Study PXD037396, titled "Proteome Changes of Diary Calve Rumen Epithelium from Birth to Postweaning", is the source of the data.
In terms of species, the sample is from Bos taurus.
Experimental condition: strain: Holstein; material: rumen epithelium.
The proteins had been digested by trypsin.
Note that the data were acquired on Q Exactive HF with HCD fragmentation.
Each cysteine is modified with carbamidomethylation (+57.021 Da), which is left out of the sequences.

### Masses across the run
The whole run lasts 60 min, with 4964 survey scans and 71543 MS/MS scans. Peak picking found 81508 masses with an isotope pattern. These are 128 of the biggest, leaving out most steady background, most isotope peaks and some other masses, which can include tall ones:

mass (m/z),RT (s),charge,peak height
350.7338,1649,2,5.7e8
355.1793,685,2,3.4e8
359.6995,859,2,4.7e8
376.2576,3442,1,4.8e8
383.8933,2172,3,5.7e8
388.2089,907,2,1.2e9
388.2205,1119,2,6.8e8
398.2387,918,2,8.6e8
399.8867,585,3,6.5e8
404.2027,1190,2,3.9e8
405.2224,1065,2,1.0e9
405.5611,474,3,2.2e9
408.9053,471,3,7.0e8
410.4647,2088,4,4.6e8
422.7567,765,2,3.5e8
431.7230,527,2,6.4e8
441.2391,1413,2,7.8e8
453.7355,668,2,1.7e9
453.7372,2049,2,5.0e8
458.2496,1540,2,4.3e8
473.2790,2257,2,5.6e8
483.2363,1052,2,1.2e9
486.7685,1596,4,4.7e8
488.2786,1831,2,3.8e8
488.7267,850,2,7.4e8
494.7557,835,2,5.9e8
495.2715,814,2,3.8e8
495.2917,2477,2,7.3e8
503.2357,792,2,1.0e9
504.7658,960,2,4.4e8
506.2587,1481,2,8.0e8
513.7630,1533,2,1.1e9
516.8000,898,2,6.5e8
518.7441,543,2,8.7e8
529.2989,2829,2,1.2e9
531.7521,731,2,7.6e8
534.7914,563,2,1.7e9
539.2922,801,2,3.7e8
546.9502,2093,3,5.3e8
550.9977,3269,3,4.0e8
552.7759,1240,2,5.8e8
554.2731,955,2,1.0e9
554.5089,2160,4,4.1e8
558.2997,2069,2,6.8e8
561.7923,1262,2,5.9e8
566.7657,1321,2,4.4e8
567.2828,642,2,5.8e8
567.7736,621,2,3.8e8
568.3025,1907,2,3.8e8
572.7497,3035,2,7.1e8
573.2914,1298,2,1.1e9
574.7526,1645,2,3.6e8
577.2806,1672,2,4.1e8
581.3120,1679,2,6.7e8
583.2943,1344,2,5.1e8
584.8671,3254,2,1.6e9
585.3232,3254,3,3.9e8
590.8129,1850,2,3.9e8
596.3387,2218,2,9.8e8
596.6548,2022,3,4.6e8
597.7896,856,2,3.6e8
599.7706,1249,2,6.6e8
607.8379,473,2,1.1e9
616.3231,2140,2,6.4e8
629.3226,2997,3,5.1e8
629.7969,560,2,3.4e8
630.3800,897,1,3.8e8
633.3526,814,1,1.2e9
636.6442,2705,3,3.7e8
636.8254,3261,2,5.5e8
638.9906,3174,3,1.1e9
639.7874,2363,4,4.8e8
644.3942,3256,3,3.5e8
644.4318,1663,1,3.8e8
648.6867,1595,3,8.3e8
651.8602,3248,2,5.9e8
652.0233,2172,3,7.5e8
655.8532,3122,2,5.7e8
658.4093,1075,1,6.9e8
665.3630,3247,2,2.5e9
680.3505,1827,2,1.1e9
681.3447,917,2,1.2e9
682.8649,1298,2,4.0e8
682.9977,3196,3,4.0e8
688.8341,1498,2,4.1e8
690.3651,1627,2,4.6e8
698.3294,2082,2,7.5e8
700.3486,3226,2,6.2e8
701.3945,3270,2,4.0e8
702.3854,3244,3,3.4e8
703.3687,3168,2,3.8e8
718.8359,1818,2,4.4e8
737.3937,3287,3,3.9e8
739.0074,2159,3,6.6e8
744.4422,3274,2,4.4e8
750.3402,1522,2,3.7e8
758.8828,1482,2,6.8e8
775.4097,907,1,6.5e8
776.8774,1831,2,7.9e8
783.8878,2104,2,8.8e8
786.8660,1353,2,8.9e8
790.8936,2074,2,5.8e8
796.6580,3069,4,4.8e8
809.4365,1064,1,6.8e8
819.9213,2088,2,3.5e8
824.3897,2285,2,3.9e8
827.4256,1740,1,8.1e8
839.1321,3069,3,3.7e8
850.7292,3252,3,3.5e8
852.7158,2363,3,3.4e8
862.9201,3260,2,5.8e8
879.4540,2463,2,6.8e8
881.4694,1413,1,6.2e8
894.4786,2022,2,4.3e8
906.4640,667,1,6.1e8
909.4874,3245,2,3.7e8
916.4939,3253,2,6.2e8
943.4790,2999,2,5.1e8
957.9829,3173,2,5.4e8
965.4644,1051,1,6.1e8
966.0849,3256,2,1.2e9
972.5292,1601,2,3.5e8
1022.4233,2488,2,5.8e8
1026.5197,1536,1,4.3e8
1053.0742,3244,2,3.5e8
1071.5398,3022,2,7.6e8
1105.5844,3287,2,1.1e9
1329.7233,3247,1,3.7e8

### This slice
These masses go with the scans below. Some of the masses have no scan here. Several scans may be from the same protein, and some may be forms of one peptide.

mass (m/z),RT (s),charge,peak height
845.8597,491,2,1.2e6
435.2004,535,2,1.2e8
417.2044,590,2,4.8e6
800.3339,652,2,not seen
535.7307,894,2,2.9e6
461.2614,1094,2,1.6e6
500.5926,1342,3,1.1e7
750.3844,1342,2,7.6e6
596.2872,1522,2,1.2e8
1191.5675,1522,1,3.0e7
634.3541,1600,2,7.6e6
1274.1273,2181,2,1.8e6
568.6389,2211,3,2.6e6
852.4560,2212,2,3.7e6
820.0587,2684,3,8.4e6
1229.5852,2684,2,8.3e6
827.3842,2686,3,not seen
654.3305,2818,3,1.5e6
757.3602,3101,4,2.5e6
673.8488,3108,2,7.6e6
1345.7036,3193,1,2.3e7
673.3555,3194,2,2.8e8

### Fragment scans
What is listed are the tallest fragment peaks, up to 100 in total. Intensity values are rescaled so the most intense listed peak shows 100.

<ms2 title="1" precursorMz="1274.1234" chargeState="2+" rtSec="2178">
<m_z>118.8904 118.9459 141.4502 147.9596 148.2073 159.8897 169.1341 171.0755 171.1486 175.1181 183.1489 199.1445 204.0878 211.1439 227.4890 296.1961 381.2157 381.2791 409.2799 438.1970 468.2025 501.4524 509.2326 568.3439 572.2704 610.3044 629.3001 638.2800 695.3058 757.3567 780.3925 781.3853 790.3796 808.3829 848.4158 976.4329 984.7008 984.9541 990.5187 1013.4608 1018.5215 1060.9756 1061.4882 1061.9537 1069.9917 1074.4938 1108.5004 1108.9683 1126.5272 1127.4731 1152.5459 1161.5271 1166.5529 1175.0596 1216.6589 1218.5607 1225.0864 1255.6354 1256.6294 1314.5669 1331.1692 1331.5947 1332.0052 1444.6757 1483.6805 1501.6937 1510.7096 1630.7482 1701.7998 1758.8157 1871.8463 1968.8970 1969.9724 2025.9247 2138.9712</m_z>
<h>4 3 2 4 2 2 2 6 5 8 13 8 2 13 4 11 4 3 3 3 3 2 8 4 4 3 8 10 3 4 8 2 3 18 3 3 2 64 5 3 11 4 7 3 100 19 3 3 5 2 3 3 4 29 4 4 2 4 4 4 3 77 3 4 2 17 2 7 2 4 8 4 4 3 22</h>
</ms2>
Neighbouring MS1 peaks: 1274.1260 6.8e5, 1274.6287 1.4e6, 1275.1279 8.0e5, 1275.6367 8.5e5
Ranked matches:
1. VVPLP(+15.99)GPP(+15.99)GAEGLP(+15.99)GSP(+15.99)GFQGPQGDR [75%]
2. another sequence or form [25%]
Protein: Collagen alpha-1(IV) chain (COL4A1, Q7SIB2), if the peptide is right
Identified fragments: 171.0755: int P(+15.99)G, 171.1486: a2+, 175.1181: y1+, 183.1489: int PL-CO, 199.1445: b2+, 211.1439: int PL, 296.1961: b3+, 381.2157: int PLP(+15.99)G, 409.2799: b4+, 438.1970: int P(+15.99)GPP(+15.99)G, 509.2326: int P(+15.99)GPP(+15.99)GA, 572.2704: y5+, 629.3001: y6+, 757.3567: y7+, 976.4329: y20-NH3++, 984.9541: y20++, 1013.4608: y21++, 1060.9756: y22-H2O++, 1061.4882: y22-NH3++, 1069.9917: y22++, 1074.4938: y10+, 1126.5272: y23++, 1161.5271: y11+, 1166.5529: y24-NH3++, 1175.0596: y24++, 1216.6589: b13+, 1218.5607: y12+, 1314.5669: y13-NH3+, 1331.5947: y13+, 1444.6757: y14+, 1483.6805: y15-H2O+, 1501.6937: y15+, 1630.7482: y16+, 1701.7998: y17+, 1758.8157: y18+, 1871.8463: y19+, 1968.8970: y20+, 2025.9247: y21+, 2138.9712: y22+

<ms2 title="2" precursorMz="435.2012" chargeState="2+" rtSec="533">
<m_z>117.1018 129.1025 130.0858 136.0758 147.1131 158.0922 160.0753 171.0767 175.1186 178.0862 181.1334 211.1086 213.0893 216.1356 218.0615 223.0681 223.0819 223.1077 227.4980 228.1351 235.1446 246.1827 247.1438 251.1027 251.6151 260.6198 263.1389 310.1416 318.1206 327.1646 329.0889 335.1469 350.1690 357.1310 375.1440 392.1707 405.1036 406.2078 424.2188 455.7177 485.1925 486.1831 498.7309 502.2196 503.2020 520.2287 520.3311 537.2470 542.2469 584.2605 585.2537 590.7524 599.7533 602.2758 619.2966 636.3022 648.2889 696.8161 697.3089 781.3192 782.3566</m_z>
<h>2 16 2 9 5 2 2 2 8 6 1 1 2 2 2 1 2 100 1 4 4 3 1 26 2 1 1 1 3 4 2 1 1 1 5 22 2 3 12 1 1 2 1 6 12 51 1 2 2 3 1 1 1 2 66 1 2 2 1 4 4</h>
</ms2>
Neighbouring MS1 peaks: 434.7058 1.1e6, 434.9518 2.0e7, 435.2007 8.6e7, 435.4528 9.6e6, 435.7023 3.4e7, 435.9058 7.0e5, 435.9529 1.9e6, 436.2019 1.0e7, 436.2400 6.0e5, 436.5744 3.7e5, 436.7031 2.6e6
Ranked matches:
1. SYVQGCR [99%]
Protein: Lysozyme C, milk isozyme (Q6B411)
Identified fragments: 136.0758: Y immonium, 158.0922: y1-NH3+, 175.1186: y1+, 223.1077: a2+, 228.1351: int VQ, 235.1446: int YV-CO, 251.1027: b2+, 260.6198: y4++, 263.1389: int YV, 318.1206: y2-NH3+, 335.1469: y2+, 350.1690: b3+, 375.1440: y3-NH3+, 392.1707: y3+, 502.2196: y4-H2O+, 503.2020: y4-NH3+, 520.2287: y4+, 602.2758: y5-NH3+, 619.2966: y5+, 782.3566: y6+

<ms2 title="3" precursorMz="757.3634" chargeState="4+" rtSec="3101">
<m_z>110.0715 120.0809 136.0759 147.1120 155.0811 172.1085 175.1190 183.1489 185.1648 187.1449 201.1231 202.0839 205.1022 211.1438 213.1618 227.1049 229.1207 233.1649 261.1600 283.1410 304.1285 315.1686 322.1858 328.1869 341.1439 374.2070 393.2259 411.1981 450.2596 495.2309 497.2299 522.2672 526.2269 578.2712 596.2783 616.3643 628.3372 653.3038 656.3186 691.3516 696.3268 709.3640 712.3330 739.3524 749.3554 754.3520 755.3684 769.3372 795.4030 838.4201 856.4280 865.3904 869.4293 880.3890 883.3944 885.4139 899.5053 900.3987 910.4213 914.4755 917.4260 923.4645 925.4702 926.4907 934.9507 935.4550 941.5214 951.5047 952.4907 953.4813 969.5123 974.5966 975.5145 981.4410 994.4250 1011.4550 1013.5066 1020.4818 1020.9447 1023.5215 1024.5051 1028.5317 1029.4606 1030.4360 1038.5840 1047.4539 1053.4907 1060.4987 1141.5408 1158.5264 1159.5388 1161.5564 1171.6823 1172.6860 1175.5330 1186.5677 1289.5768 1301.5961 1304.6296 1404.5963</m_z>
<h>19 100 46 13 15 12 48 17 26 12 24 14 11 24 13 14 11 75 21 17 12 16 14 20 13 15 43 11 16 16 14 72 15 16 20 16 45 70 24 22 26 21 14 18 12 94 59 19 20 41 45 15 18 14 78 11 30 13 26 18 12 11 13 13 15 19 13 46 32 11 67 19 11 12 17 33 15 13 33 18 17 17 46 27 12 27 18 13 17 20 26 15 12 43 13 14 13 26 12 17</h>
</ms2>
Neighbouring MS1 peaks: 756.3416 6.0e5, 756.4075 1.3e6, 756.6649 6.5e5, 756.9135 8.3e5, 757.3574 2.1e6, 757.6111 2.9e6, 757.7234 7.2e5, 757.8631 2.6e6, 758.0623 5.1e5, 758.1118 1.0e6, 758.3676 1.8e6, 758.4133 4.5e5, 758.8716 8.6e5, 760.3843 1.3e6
Ranked matches:
1. FLSNGHVTIPGQQDKDMFQETMEAFR [99%]
Protein: Myosin-9 (MYH9, F1MQ37)
Identified fragments: 110.0715: H immonium, 120.0809: F immonium, 155.0811: int PG, 175.1190: y1+, 183.1489: int IP-CO, 201.1231: int LS, 202.0839: int SN, 211.1438: int IP, 233.1649: a2+, 261.1600: b2+, 283.1410: int PGQ, 315.1686: int LSN, 322.1858: y2+, 393.2259: y3+, 411.1981: int PGQQ, 497.2299: y8-H2O++, 522.2672: y4+, 526.2269: int PGQQD, 653.3038: y5+, 656.3186: b6+, 739.3524: b14-NH3++, 754.3520: y6+, 755.3684: b7+, 838.4201: b8-H2O+, 856.4280: b8+, 865.3904: y7-H2O+, 869.4293: b16++, 883.3944: y7+, 934.9507: b17++, 935.4550: b17++ iso1, 941.5214: a9+, 951.5047: b9-H2O+, 952.4907: b9-NH3+, 969.5123: b9+, 994.4250: y8-NH3+, 1011.4550: y8+, 1020.9447: y17-NH3++, 1029.4606: y17++, 1158.5264: y9+, 1159.5388: y9+ iso1, 1289.5768: y10+, 1404.5963: y11+

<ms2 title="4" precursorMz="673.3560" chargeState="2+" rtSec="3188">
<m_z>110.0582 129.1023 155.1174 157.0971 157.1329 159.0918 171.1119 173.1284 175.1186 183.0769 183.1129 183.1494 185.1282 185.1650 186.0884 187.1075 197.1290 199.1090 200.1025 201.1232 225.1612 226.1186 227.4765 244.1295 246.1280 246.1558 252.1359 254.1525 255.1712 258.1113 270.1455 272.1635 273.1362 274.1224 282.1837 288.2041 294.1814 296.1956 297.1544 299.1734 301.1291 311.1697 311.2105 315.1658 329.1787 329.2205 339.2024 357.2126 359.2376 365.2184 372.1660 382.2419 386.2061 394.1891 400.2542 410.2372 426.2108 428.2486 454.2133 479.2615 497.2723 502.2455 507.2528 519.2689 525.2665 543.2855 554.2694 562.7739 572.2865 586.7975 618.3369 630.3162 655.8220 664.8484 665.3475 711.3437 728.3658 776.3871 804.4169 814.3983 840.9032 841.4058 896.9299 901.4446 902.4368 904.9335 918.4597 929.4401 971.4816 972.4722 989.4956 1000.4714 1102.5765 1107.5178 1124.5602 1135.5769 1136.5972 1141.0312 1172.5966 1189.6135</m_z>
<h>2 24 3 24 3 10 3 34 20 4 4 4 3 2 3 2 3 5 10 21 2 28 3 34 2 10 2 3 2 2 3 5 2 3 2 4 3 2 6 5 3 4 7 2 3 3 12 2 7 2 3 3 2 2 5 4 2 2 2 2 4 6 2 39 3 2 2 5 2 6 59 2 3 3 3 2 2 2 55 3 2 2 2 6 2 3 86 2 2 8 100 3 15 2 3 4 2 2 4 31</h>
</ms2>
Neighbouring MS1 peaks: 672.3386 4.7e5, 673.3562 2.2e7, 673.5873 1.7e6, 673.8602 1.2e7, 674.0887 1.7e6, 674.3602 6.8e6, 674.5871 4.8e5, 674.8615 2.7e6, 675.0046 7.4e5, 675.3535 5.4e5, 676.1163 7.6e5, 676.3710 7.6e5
Ranked matches:
1. GVSLANWVCLAR [99%]
Protein: Lysozyme C, milk isozyme (Q6B411)
Identified fragments: 129.1023: a2+, 157.0971: b2+, 157.1329: int LA-CO, 159.0918: W immonium, 173.1284: int SL-CO, 175.1186: y1+, 183.1129: int SL-H2O, 185.1282: int LA, 186.0884: int AN, 187.1075: int VS, 201.1232: int SL, 226.1186: b3-H2O+, 244.1295: b3+, 246.1280: int CL-CO, 246.1558: y2+, 273.1362: int NW-CO, 274.1224: int CL, 299.1734: int LAN, 301.1291: int NW, 329.2205: a4+, 339.2024: b4-H2O+, 357.2126: b4+, 359.2376: y3+, 372.1660: int ANW, 400.2542: a5+, 410.2372: b5-H2O+, 428.2486: b5+, 502.2455: y4-NH3+, 519.2689: y4+, 525.2665: b6-NH3+, 543.2855: y9-NH3++, 586.7975: y10-NH3++, 618.3369: y5+, 664.8484: p-NH3++, 665.3475: p-NH3++ iso1, 711.3437: b7-NH3+, 728.3658: b7+, 804.4169: y6+, 918.4597: y7+, 972.4722: y8-NH3+, 989.4956: y8+, 1102.5765: y9+, 1172.5966: y10-NH3+, 1189.6135: y10+

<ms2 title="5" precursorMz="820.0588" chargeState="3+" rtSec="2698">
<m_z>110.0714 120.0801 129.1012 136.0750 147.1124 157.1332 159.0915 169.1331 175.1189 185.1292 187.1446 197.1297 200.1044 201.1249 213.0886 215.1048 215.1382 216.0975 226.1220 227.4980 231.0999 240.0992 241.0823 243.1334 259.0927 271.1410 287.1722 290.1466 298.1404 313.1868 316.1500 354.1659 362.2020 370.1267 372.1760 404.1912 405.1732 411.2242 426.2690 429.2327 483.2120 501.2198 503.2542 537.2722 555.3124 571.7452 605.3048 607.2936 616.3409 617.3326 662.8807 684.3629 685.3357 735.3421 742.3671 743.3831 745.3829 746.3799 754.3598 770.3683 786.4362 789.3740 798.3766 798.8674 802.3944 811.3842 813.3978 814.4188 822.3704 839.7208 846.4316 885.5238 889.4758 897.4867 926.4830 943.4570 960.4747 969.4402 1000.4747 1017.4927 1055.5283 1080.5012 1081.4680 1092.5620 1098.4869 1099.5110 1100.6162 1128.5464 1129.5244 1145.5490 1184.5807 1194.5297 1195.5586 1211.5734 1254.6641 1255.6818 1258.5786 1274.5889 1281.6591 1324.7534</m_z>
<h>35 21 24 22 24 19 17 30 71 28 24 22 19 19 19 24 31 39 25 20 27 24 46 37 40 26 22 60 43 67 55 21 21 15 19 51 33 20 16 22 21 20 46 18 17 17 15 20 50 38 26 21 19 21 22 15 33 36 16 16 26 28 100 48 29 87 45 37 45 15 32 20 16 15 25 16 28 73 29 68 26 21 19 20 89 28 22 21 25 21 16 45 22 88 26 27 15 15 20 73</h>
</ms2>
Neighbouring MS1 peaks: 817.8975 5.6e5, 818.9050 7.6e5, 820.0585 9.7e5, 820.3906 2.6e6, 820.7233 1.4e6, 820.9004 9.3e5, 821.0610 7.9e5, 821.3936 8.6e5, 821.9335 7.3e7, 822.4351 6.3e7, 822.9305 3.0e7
Ranked matches:
1. IAQLEEELEEEQGNTELVNDR [99%]
Protein: Myosin-9 (MYH9, F1MQ37)
Identified fragments: 157.1332: a2+, 175.1189: y1+, 185.1292: b2+, 290.1466: y2+, 313.1868: b3+, 354.1659: int LEE-H2O, 372.1760: int LEE, 404.1912: y3+, 426.2690: b4+, 501.2198: int LEEE, 503.2542: y4+, 555.3124: b5+, 616.3409: y5+, 684.3629: b6+, 745.3829: y6+, 813.3978: b7+, 846.4316: y7+, 926.4830: b8+, 943.4570: y8-NH3+, 960.4747: y8+, 1000.4747: y9-NH3+, 1017.4927: y9+, 1055.5283: b9+, 1128.5464: y10-NH3+, 1145.5490: y10+, 1184.5807: b10+, 1274.5889: y11+
Looks chimeric with: VDTILEFSQNMNTK, 2+, precursor 820.40. Ions: 147.1124: y1+, 215.1048: b2+, 316.1500: b3+, 362.2020: y3+, 429.2327: b4+, 735.3421: y6+, 969.4402: y8+, 1098.4869: y9+, 1211.5734: y10+

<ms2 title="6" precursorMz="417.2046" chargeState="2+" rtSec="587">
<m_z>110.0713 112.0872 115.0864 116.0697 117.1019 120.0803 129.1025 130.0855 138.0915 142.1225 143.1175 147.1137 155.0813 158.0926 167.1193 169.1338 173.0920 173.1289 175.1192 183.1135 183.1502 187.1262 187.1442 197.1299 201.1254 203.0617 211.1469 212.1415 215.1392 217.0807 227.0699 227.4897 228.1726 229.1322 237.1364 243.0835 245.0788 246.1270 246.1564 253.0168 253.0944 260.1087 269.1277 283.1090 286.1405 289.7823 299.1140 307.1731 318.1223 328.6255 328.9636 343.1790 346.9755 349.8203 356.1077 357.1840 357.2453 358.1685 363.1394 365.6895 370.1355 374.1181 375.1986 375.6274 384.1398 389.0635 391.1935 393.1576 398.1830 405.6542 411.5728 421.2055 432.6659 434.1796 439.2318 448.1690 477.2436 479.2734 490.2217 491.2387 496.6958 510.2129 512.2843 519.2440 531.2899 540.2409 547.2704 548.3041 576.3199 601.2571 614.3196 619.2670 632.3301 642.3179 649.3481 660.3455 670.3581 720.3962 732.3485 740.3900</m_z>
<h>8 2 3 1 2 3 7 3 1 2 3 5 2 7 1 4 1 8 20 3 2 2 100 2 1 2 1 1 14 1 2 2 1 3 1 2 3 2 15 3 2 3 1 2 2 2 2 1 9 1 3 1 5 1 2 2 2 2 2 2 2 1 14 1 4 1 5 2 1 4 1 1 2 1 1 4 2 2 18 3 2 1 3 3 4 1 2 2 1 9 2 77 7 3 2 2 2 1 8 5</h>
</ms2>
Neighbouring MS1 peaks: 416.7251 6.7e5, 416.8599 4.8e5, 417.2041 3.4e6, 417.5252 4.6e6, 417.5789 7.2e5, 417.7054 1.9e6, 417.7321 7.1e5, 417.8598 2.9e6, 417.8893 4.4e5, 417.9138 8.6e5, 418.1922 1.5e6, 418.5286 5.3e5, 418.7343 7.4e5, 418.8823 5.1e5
Ranked matches:
1. TLEDEAR [99%]
Protein: Myosin-9 (MYH9, F1MQ37)
Identified fragments: 112.0872: R-NH3 immonium, 158.0926: y1-NH3+, 175.1192: y1+, 187.1442: a2+, 197.1299: b2-H2O+, 215.1392: b2+, 217.0807: int ED-CO, 229.1322: y2-NH3+, 245.0788: int ED, 246.1564: y2+, 356.1077: int EDE-H2O, 357.1840: y3-H2O+, 358.1685: y3-NH3+, 374.1181: int EDE, 375.1986: y3+, 490.2217: y4+, 601.2571: y5-H2O+, 619.2670: y5+, 732.3485: y6+

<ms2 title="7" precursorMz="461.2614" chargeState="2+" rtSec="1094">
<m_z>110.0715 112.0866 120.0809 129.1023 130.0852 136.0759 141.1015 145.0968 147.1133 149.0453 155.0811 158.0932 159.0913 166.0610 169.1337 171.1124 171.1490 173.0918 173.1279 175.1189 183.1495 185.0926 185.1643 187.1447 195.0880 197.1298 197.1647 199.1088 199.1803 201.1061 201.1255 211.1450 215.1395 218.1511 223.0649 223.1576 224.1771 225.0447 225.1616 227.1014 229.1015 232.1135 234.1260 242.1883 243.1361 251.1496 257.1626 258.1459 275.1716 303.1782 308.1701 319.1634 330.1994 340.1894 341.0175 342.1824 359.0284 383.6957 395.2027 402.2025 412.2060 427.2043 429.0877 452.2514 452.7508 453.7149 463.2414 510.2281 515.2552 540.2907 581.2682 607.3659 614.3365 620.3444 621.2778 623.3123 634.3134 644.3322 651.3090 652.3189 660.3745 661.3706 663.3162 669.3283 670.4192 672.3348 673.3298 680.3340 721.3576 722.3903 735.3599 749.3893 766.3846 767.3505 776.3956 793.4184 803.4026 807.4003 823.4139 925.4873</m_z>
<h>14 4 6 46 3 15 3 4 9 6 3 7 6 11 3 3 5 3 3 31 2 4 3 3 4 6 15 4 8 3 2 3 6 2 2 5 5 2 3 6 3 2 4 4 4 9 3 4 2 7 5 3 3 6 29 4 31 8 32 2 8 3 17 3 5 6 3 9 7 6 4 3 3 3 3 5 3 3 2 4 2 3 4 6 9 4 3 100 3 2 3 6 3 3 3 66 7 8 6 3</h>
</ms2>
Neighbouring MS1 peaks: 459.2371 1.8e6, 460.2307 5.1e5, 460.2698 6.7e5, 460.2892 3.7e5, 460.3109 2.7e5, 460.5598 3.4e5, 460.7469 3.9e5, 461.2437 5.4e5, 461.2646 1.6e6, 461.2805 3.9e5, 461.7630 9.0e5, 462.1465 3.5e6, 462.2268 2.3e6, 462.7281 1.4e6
Ranked matches:
1. KLGLDGYR [99%]
Protein: Lysozyme C, milk isozyme (Q6B411)
Identified fragments: 112.0866: R-NH3 immonium, 136.0759: Y immonium, 158.0932: y1-NH3+, 175.1189: y1+, 224.1771: b2-H2O+, 225.1616: b2-NH3+, 242.1883: b2+, 395.2027: y3+, 452.2514: p-H2O++, 452.7508: p-NH3++, 510.2281: y4+, 623.3123: y5+, 680.3340: y6+, 776.3956: y7-NH3+, 793.4184: y7+

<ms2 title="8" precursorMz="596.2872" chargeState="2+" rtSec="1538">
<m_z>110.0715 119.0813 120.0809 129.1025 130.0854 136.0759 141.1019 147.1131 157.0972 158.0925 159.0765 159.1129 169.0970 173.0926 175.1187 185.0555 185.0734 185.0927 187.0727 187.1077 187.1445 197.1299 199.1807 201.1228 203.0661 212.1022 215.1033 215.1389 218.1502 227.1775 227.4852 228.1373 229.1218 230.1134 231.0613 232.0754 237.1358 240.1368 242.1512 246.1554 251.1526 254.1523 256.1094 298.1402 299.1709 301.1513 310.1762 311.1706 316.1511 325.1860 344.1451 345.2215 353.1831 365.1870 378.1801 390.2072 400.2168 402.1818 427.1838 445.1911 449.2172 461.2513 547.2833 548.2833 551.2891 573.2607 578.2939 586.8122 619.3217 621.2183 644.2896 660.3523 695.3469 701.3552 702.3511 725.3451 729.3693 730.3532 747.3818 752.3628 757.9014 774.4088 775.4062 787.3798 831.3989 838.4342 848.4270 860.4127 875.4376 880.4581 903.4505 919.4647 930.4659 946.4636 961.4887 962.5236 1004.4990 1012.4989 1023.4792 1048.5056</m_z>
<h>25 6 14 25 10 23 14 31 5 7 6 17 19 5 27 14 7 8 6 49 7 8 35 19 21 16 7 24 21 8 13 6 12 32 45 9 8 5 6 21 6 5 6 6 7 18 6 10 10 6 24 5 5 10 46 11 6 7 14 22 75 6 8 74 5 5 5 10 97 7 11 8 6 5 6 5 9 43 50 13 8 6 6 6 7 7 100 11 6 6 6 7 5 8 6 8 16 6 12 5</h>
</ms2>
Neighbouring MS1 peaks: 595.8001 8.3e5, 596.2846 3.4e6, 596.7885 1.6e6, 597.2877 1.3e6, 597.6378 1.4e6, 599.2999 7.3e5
Ranked matches:
1. DDITQAVACAK [99%]
Protein: Lysozyme C, milk isozyme (Q6B411) (or a close relative)
Identified fragments: 129.1025: y1-H2O+, 130.0854: y1-NH3+, 147.1131: y1+, 187.1445: int IT-CO, 197.1299: int IT-H2O, 201.1228: y2-NH3+, 203.0661: a2+, 212.1022: int TQ-H2O, 215.1389: int IT, 218.1502: y2+, 230.1134: int TQ, 231.0613: b2+, 232.0754: int AC, 242.1512: int AVA, 299.1709: int QAV, 301.1513: int TQA, 316.1511: a3+, 344.1451: b3+, 378.1801: y3+, 400.2168: int TQAV, 402.1818: int AVAC, 427.1838: b4-H2O+, 445.1911: b4+, 449.2172: y4+, 548.2833: y5+, 619.3217: y6+, 644.2896: b6+, 725.3451: b7-H2O+, 730.3532: y7-NH3+, 747.3818: y7+, 831.3989: y8-NH3+, 848.4270: y8+

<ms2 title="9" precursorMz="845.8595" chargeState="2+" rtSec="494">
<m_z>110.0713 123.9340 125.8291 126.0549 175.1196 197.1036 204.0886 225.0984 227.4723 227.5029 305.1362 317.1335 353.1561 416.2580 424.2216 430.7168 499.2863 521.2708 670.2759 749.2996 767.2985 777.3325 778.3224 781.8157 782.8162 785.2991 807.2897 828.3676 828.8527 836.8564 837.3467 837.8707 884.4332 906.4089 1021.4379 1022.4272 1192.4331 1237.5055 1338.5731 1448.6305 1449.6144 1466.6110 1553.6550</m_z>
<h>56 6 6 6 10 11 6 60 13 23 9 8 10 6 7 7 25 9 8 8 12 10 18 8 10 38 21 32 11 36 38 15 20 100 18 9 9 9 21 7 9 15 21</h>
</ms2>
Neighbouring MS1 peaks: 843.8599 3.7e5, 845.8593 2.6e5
Ranked matches:
1. HSQTTDDPQCPPGTK, carrying a sodium ion in place of a proton (+21.982 Da) at an undetermined site [90%]
Protein: Collagen alpha-1(IV) chain (COL4A1, Q7SIB2)
Identified fragments: 110.0713: H immonium, 197.1036: a2+, 225.0984: b2+, 353.1561: b3+, 499.2863: y5+, 670.2759: b6+, 777.3325: y14++, 807.2897: b7+, 836.8564: p-H2O++, 837.3467: p-NH3++, 884.4332: y8+, 1021.4379: y9+, 1192.4331: b10+, 1237.5055: y11+, 1338.5731: y12+, 1448.6305: y13-H2O+, 1449.6144: y13-NH3+, 1466.6110: y13+, 1553.6550: y14+

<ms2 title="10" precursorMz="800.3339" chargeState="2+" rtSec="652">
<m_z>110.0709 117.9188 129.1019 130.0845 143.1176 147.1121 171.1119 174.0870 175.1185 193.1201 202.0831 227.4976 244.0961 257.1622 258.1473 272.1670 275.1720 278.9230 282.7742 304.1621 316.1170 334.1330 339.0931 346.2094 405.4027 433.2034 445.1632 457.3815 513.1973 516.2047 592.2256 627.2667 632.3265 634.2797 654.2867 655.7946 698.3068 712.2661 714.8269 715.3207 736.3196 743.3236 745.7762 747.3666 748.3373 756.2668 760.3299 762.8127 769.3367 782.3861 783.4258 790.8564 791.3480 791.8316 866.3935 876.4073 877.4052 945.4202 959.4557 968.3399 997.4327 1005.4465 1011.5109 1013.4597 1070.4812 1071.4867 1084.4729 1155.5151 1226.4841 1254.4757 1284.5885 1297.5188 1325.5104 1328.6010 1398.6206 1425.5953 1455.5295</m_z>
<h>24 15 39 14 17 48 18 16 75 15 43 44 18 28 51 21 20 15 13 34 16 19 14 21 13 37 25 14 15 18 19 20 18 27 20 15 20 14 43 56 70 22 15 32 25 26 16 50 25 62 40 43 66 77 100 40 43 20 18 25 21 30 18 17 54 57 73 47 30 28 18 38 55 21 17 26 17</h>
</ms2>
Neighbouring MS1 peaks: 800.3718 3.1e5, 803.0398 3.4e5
Ranked matches:
1. NSDQASMPDNTAAQK plus a sodium ion in place of a proton (+21.982 Da), site not determined [90%]
Protein: Myosin-9 (MYH9, F1MQ37)
Identified fragments: 129.1019: y1-H2O+, 130.0845: y1-NH3+, 147.1121: y1+, 174.0870: a2+, 202.0831: b2+, 257.1622: y2-H2O+, 258.1473: y2-NH3+, 275.1720: y2+, 346.2094: y3+, 445.1632: b4+, 516.2047: b5+, 632.3265: y6+, 743.3236: y14++, 769.3367: y7+, 791.3480: p-H2O++, 791.8316: p-NH3++, 866.3935: y8+, 968.3399: b9+, 997.4327: y9+, 1084.4729: y10+, 1155.5151: y11+, 1254.4757: b12+, 1297.5188: a13+, 1325.5104: b13+, 1398.6206: y13+

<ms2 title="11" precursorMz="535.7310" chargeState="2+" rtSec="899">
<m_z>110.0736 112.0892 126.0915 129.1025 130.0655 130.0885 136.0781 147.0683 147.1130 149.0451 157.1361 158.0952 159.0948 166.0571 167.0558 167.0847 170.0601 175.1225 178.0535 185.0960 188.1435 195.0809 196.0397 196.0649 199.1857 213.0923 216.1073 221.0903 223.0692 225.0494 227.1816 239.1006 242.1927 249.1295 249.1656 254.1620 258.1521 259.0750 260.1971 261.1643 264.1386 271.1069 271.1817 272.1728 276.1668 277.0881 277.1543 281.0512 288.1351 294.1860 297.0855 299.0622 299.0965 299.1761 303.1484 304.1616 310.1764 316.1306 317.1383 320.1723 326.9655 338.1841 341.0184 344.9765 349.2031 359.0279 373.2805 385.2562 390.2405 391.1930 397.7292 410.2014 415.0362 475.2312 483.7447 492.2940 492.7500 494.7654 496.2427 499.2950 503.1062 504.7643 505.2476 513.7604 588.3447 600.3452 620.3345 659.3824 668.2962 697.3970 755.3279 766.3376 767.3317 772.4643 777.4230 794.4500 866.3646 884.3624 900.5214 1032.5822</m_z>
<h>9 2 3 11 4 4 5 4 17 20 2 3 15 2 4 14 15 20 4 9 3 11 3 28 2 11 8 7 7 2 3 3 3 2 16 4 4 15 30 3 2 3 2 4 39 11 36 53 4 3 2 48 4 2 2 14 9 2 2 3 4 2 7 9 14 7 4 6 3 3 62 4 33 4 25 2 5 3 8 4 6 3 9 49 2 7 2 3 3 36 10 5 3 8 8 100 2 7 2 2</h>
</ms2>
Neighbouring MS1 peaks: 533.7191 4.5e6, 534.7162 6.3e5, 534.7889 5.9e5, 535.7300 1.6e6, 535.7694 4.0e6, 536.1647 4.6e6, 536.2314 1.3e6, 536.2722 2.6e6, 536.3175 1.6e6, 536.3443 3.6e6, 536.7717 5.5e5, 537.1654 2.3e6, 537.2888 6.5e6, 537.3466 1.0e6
Ranked matches:
1. WESNYN(+0.98)TR [75%]
2. another sequence or form [25%]
Protein: Lysozyme C, milk isozyme (Q6B411), if the peptide is right
Identified fragments: 136.0781: Y immonium, 158.0952: y1-NH3+, 159.0948: a1+, 175.1225: y1+, 258.1521: y2-H2O+, 276.1668: y2+, 288.1351: a2+, 316.1306: b2+, 391.1930: y3+, 668.2962: y5+, 755.3279: y6+, 866.3646: y7-H2O+, 884.3624: y7+

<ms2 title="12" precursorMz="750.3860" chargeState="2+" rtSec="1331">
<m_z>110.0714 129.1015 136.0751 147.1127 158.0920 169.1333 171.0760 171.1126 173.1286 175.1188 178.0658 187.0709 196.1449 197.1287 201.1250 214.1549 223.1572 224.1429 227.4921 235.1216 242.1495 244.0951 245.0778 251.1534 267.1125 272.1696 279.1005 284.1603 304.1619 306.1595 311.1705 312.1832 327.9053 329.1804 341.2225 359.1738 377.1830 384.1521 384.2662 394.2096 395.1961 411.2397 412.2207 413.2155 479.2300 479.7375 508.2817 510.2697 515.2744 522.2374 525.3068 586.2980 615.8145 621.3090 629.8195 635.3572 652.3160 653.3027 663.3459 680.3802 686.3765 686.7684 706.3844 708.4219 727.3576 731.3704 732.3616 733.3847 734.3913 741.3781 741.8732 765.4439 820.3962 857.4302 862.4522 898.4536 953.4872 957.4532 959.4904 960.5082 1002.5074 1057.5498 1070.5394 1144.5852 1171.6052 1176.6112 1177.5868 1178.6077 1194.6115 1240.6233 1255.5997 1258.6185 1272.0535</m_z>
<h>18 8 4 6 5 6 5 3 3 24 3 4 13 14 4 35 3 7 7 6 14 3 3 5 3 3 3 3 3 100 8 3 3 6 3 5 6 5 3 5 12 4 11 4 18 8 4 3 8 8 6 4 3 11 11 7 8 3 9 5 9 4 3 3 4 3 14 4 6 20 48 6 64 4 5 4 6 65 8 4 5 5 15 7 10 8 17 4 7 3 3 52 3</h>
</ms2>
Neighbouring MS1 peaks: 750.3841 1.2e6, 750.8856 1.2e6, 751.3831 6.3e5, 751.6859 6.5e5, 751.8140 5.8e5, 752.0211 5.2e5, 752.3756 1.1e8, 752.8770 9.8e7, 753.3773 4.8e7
Ranked matches:
1. QISTLHAQVTDMR [99%]
Protein: Myosin-9 (MYH9, F1MQ37)
Identified fragments: 110.0714: H immonium, 158.0920: y1-NH3+, 173.1286: int IS-CO, 175.1188: y1+, 201.1250: int IS, 214.1549: a2+, 224.1429: b2-H2O+, 242.1495: b2+, 306.1595: y2+, 311.1705: b3-H2O+, 329.1804: b3+, 412.2207: b4-H2O+, 479.2300: y8++, 522.2374: y4+, 525.3068: b5-H2O+, 586.2980: y10++, 621.3090: y5+, 629.8195: y11++, 663.3459: b6-NH3+, 680.3802: b6+, 734.3913: b7-NH3+, 741.3781: p-H2O++, 741.8732: p-NH3++, 820.3962: y7+, 862.4522: b8-NH3+, 957.4532: y8+, 960.5082: b9-H2O+, 1070.5394: y9+, 1171.6052: y10+, 1176.6112: b11-H2O+, 1177.5868: b11-NH3+, 1194.6115: b11+, 1240.6233: y11-H2O+, 1258.6185: y11+

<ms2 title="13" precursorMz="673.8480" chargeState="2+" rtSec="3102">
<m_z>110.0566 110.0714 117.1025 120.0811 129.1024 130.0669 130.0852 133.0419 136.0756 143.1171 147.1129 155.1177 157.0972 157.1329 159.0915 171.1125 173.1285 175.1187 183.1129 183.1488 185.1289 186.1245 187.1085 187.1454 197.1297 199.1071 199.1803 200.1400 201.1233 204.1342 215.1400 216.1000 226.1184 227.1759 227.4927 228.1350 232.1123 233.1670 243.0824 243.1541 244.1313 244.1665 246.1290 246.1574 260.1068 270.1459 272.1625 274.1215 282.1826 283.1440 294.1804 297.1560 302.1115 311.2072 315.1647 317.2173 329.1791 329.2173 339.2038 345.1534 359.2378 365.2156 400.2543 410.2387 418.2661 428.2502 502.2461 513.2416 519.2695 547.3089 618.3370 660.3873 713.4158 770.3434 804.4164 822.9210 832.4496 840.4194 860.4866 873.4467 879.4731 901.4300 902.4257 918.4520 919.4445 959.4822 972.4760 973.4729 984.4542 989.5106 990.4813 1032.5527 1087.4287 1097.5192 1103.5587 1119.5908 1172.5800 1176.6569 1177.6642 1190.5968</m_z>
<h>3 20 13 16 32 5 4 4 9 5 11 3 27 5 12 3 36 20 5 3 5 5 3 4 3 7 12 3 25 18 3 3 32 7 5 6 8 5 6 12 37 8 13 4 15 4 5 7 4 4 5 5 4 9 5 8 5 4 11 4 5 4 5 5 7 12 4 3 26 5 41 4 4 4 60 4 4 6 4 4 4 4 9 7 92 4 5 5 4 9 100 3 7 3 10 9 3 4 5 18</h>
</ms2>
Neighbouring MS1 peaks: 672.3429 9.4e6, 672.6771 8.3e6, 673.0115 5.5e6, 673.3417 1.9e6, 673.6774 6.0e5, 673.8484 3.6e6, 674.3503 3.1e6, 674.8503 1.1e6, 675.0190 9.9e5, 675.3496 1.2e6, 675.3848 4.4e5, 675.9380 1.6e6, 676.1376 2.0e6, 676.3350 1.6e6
Relative to scan 4, this peptide measures about 0.98 Da heavier. Recurring here: that scan's b3+, b5+, y1+, y2+, y3+, y4+, y5+ and y6+. Moved by the same mass: that scan's y7+ to 919.4445, y8+ to 990.4813, y9+ to 1103.5587, y10+ to 1190.5968.
Ranked matches:
1. GVSLAN(+0.98)WVCLAR [99%]
Protein: Lysozyme C, milk isozyme (Q6B411)
Identified fragments: 129.1024: a2+, 133.0419: C(cam) immonium, 157.0972: b2+, 157.1329: int LA-CO, 159.0915: W immonium, 173.1285: int SL-CO, 175.1187: y1+, 183.1129: int SL-H2O, 185.1289: int LA, 187.1085: int VS, 201.1233: int SL, 226.1184: b3-H2O+, 232.1123: int VC-CO, 244.1313: b3+, 246.1290: int CL-CO, 246.1574: y2+, 260.1068: int VC, 272.1625: int SLA, 274.1215: int CL, 302.1115: int N(+0.98)W, 339.2038: b4-H2O+, 359.2378: y3+, 400.2543: a5+, 410.2387: b5-H2O+, 428.2502: b5+, 502.2461: y4-NH3+, 519.2695: y4+, 618.3370: y5+, 804.4164: y6+, 902.4257: y7-NH3+, 919.4445: y7+, 990.4813: y8+, 1103.5587: y9+, 1172.5800: b11+, 1190.5968: y10+

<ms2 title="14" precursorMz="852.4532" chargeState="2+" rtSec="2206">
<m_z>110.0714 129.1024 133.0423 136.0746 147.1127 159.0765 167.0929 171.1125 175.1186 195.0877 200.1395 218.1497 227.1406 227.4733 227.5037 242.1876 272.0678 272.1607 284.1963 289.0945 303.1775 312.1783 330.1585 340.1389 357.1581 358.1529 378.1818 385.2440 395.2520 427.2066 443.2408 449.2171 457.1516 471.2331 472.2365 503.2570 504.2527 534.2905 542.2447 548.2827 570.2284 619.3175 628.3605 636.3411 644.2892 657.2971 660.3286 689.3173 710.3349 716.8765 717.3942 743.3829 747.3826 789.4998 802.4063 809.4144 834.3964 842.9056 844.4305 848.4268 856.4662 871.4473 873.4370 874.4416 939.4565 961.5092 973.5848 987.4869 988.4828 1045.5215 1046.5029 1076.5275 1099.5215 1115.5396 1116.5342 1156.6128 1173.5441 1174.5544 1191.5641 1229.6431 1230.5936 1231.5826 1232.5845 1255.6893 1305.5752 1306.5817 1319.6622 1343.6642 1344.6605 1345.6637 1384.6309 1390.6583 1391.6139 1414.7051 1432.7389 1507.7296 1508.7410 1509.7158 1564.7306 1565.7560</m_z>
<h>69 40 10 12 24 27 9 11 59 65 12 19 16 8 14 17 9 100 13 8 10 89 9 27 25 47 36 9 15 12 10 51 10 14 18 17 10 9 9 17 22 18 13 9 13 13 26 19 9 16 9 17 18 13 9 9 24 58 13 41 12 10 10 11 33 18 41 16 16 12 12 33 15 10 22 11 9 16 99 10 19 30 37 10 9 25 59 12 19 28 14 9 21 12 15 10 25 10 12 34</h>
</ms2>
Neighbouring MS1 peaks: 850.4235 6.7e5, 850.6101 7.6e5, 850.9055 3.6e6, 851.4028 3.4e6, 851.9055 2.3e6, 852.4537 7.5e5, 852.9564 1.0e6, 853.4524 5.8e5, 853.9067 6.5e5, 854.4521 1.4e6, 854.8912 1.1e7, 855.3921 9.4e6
Against scan 8, this peptide measures about 512.33 Da heavier. Shared peaks include that scan's y1+, y2+, y3+, y4+, y5+, y6+, y7+ and y8+. Shifted by that mass: that scan's b2+ to 743.3829 (b7+ here), b3+ to 856.4662 (b8+ here), b6+ to 1156.6128 (b11+ here).
Ranked matches:
1. SALLKDDITQAVACAK [99%]
Protein: Lysozyme C, milk isozyme (Q6B411)
Identified fragments: 129.1024: y1-H2O+, 133.0423: C(cam) immonium, 147.1127: y1+, 159.0765: b2+, 200.1395: y2-H2O+, 218.1497: y2+, 272.1607: b3+, 378.1818: y3+, 385.2440: b4+, 449.2171: y4+, 472.2365: int LKDD, 534.2905: b10-H2O++, 548.2827: y5+, 619.3175: y6+, 628.3605: b6+, 660.3286: y12++, 716.8765: y13++, 743.3829: b7+, 747.3826: y7+, 848.4268: y8+, 856.4662: b8+, 961.5092: y9+, 1076.5275: y10+, 1156.6128: b11+, 1173.5441: y11-H2O+, 1174.5544: y11-NH3+, 1191.5641: y11+, 1255.6893: b12+, 1319.6622: y12+, 1432.7389: y13+

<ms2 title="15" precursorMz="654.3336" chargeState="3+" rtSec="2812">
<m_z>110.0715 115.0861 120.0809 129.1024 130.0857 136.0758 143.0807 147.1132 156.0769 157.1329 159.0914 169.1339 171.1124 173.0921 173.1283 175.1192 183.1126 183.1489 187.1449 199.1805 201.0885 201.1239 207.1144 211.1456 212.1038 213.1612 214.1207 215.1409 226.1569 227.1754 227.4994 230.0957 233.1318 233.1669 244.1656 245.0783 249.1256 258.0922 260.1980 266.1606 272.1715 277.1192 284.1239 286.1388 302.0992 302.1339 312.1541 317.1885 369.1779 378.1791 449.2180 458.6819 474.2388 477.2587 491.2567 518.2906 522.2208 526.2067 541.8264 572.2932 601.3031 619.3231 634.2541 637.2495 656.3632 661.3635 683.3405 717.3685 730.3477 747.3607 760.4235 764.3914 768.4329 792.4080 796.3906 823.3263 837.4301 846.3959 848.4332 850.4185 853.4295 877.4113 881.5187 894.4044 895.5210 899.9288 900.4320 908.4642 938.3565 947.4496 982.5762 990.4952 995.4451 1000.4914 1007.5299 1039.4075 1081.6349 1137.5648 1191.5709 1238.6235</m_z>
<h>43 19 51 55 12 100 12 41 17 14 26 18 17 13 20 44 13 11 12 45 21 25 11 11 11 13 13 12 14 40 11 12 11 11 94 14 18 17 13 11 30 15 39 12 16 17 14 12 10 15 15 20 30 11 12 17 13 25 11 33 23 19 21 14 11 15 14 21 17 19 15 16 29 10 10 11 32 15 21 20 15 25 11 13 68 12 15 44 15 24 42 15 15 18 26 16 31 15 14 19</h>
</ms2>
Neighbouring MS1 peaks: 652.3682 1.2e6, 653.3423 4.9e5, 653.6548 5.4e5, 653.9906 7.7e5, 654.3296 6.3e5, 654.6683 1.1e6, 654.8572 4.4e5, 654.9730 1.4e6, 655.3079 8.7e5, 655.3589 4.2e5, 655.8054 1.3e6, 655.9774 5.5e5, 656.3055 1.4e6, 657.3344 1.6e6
Relative to scan 14, this peptide measures about 257.09 Da heavier. Recurring here: scan 14's y1+, y3+, y4+, y6+, y8+ and y11+. Moved by the same mass: scan 14's b7+ to 1000.4914 (b9+ here).
Ranked matches:
1. PCSALLKDDITQAVACAK [80%]
2. another sequence or form [20%]
Protein: Lysozyme C, milk isozyme (Q6B411), if the peptide is right
Identified fragments: 129.1024: y1-H2O+, 130.0857: y1-NH3+, 147.1132: y1+, 201.1239: y2-NH3+, 230.0957: a2+, 258.0922: b2+, 378.1791: y3+, 449.2180: y4+, 619.3231: y6+, 730.3477: y7-NH3+, 792.4080: b15++, 848.4332: y8+, 1000.4914: b9+, 1191.5709: y11+

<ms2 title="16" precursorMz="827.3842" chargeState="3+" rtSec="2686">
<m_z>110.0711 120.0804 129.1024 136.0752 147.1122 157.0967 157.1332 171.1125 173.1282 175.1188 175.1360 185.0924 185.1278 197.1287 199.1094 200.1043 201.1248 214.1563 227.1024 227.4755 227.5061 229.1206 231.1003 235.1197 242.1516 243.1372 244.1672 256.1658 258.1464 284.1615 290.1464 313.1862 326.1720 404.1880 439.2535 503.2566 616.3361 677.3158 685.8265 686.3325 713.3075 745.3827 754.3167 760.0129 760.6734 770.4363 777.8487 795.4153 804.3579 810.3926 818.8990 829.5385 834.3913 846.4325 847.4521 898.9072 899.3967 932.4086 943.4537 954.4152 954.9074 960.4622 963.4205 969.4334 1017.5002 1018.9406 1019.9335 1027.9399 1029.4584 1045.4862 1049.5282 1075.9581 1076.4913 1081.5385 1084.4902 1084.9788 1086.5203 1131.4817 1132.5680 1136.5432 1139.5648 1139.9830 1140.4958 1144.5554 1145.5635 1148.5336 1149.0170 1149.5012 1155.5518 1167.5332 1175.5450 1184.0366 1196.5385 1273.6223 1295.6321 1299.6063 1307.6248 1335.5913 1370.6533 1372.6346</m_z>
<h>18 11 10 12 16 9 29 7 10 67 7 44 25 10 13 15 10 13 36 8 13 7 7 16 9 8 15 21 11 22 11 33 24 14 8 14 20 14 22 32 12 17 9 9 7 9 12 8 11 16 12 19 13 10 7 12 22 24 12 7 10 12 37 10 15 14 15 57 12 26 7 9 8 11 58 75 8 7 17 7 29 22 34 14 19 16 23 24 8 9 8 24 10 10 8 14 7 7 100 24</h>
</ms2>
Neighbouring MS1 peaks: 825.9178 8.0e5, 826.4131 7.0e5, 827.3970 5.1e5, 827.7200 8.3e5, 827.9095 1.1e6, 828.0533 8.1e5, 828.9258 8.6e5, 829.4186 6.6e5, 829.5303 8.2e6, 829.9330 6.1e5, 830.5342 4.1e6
Compared with scan 5, the neutral mass is about 21.98 Da heavier. The peaks in common include that scan's y3+, y4+, y5+, y6+, y7+, y8+, y9+ and y10+.
Ranked matches:
1. IAQLEEELEEEQGNTELVNDR with a sodium ion in place of a proton (+21.982 Da); the site is not settled [90%]
Protein: Myosin-9 (MYH9, F1MQ37)
Identified fragments: 157.1332: a2+, 175.1188: y1+, 185.1278: b2+, 290.1464: y2+, 313.1862: b3+, 404.1880: y3+, 503.2566: y4+, 616.3361: y5+, 713.3075: y12++, 745.3827: y6+, 777.8487: y13++, 834.3913: y14++, 846.4325: y7+, 898.9072: y15++, 943.4537: y8-NH3+, 954.4152: y16-H2O++, 954.9074: y16-NH3++, 960.4622: y8+, 963.4205: y16++, 1017.5002: y9+, 1018.9406: y17-H2O++, 1027.9399: y17++, 1075.9581: y18-NH3++, 1084.4902: y18++, 1139.9830: y19-NH3++, 1145.5635: y10+, 1148.5336: y19++, 1184.0366: y20++, 1335.5913: b11+

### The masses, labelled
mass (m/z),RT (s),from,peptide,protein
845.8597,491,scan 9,"HSQTTDDPQCPPGTK, carrying a sodium ion in place of a proton (+21.982 Da) at an undetermined site",COL4A1
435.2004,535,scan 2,SYVQGCR,"Lysozyme C, milk isozyme (Q6B411)"
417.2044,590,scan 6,TLEDEAR,MYH9
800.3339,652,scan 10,NSDQASMPDNTAAQK with a sodium ion in place of a proton (+21.982 Da); the site is not settled,MYH9
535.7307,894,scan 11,WESNYN(+0.98)TR (uncertain),"Lysozyme C, milk isozyme (Q6B411), if the peptide is right"
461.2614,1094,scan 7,KLGLDGYR,"Lysozyme C, milk isozyme (Q6B411)"
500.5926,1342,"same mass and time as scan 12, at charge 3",QISTLHAQVTDMR,MYH9
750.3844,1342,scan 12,QISTLHAQVTDMR,MYH9
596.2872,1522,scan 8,DDITQAVACAK,"Lysozyme C, milk isozyme (Q6B411) (or a close relative)"
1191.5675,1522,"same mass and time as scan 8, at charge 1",DDITQAVACAK,"Lysozyme C, milk isozyme (Q6B411) (or a close relative)"
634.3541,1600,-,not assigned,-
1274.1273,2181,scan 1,VVPLP(+15.99)GPP(+15.99)GAEGLP(+15.99)GSP(+15.99)GFQGPQGDR (uncertain),"COL4A1, if the peptide is right"
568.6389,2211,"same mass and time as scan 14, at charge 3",SALLKDDITQAVACAK,"Lysozyme C, milk isozyme (Q6B411)"
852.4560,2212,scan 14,SALLKDDITQAVACAK,"Lysozyme C, milk isozyme (Q6B411)"
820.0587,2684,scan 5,IAQLEEELEEEQGNTELVNDR,MYH9
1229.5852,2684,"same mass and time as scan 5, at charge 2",IAQLEEELEEEQGNTELVNDR,MYH9
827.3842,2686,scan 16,"IAQLEEELEEEQGNTELVNDR plus a sodium ion in place of a proton (+21.982 Da), site not determined",MYH9
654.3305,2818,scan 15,PCSALLKDDITQAVACAK (uncertain),"Lysozyme C, milk isozyme (Q6B411), if the peptide is right"
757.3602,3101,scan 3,FLSNGHVTIPGQQDKDMFQETMEAFR,MYH9
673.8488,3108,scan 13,GVSLAN(+0.98)WVCLAR,"Lysozyme C, milk isozyme (Q6B411)"
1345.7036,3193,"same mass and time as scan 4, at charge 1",GVSLANWVCLAR,"Lysozyme C, milk isozyme (Q6B411)"
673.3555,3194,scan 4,GVSLANWVCLAR,"Lysozyme C, milk isozyme (Q6B411)"

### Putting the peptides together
- Scans 2, 4, 7, 8, 13 and 14: 5 peptides of Lysozyme C, milk isozyme (Q6B411). These scans cover residues 32-51, 100-115 and 141-147 of its 148 residues. 1 of the peptides could also come from a close relative. Scans 11 and 15 may belong here too.
- Scans 3, 5, 6, 10, 12 and 16: 5 peptides of Myosin-9 (MYH9, F1MQ37). These scans cover residues 302-327, 359-373, 1175-1181, 1358-1370 and 1731-1751 of its 1965 residues.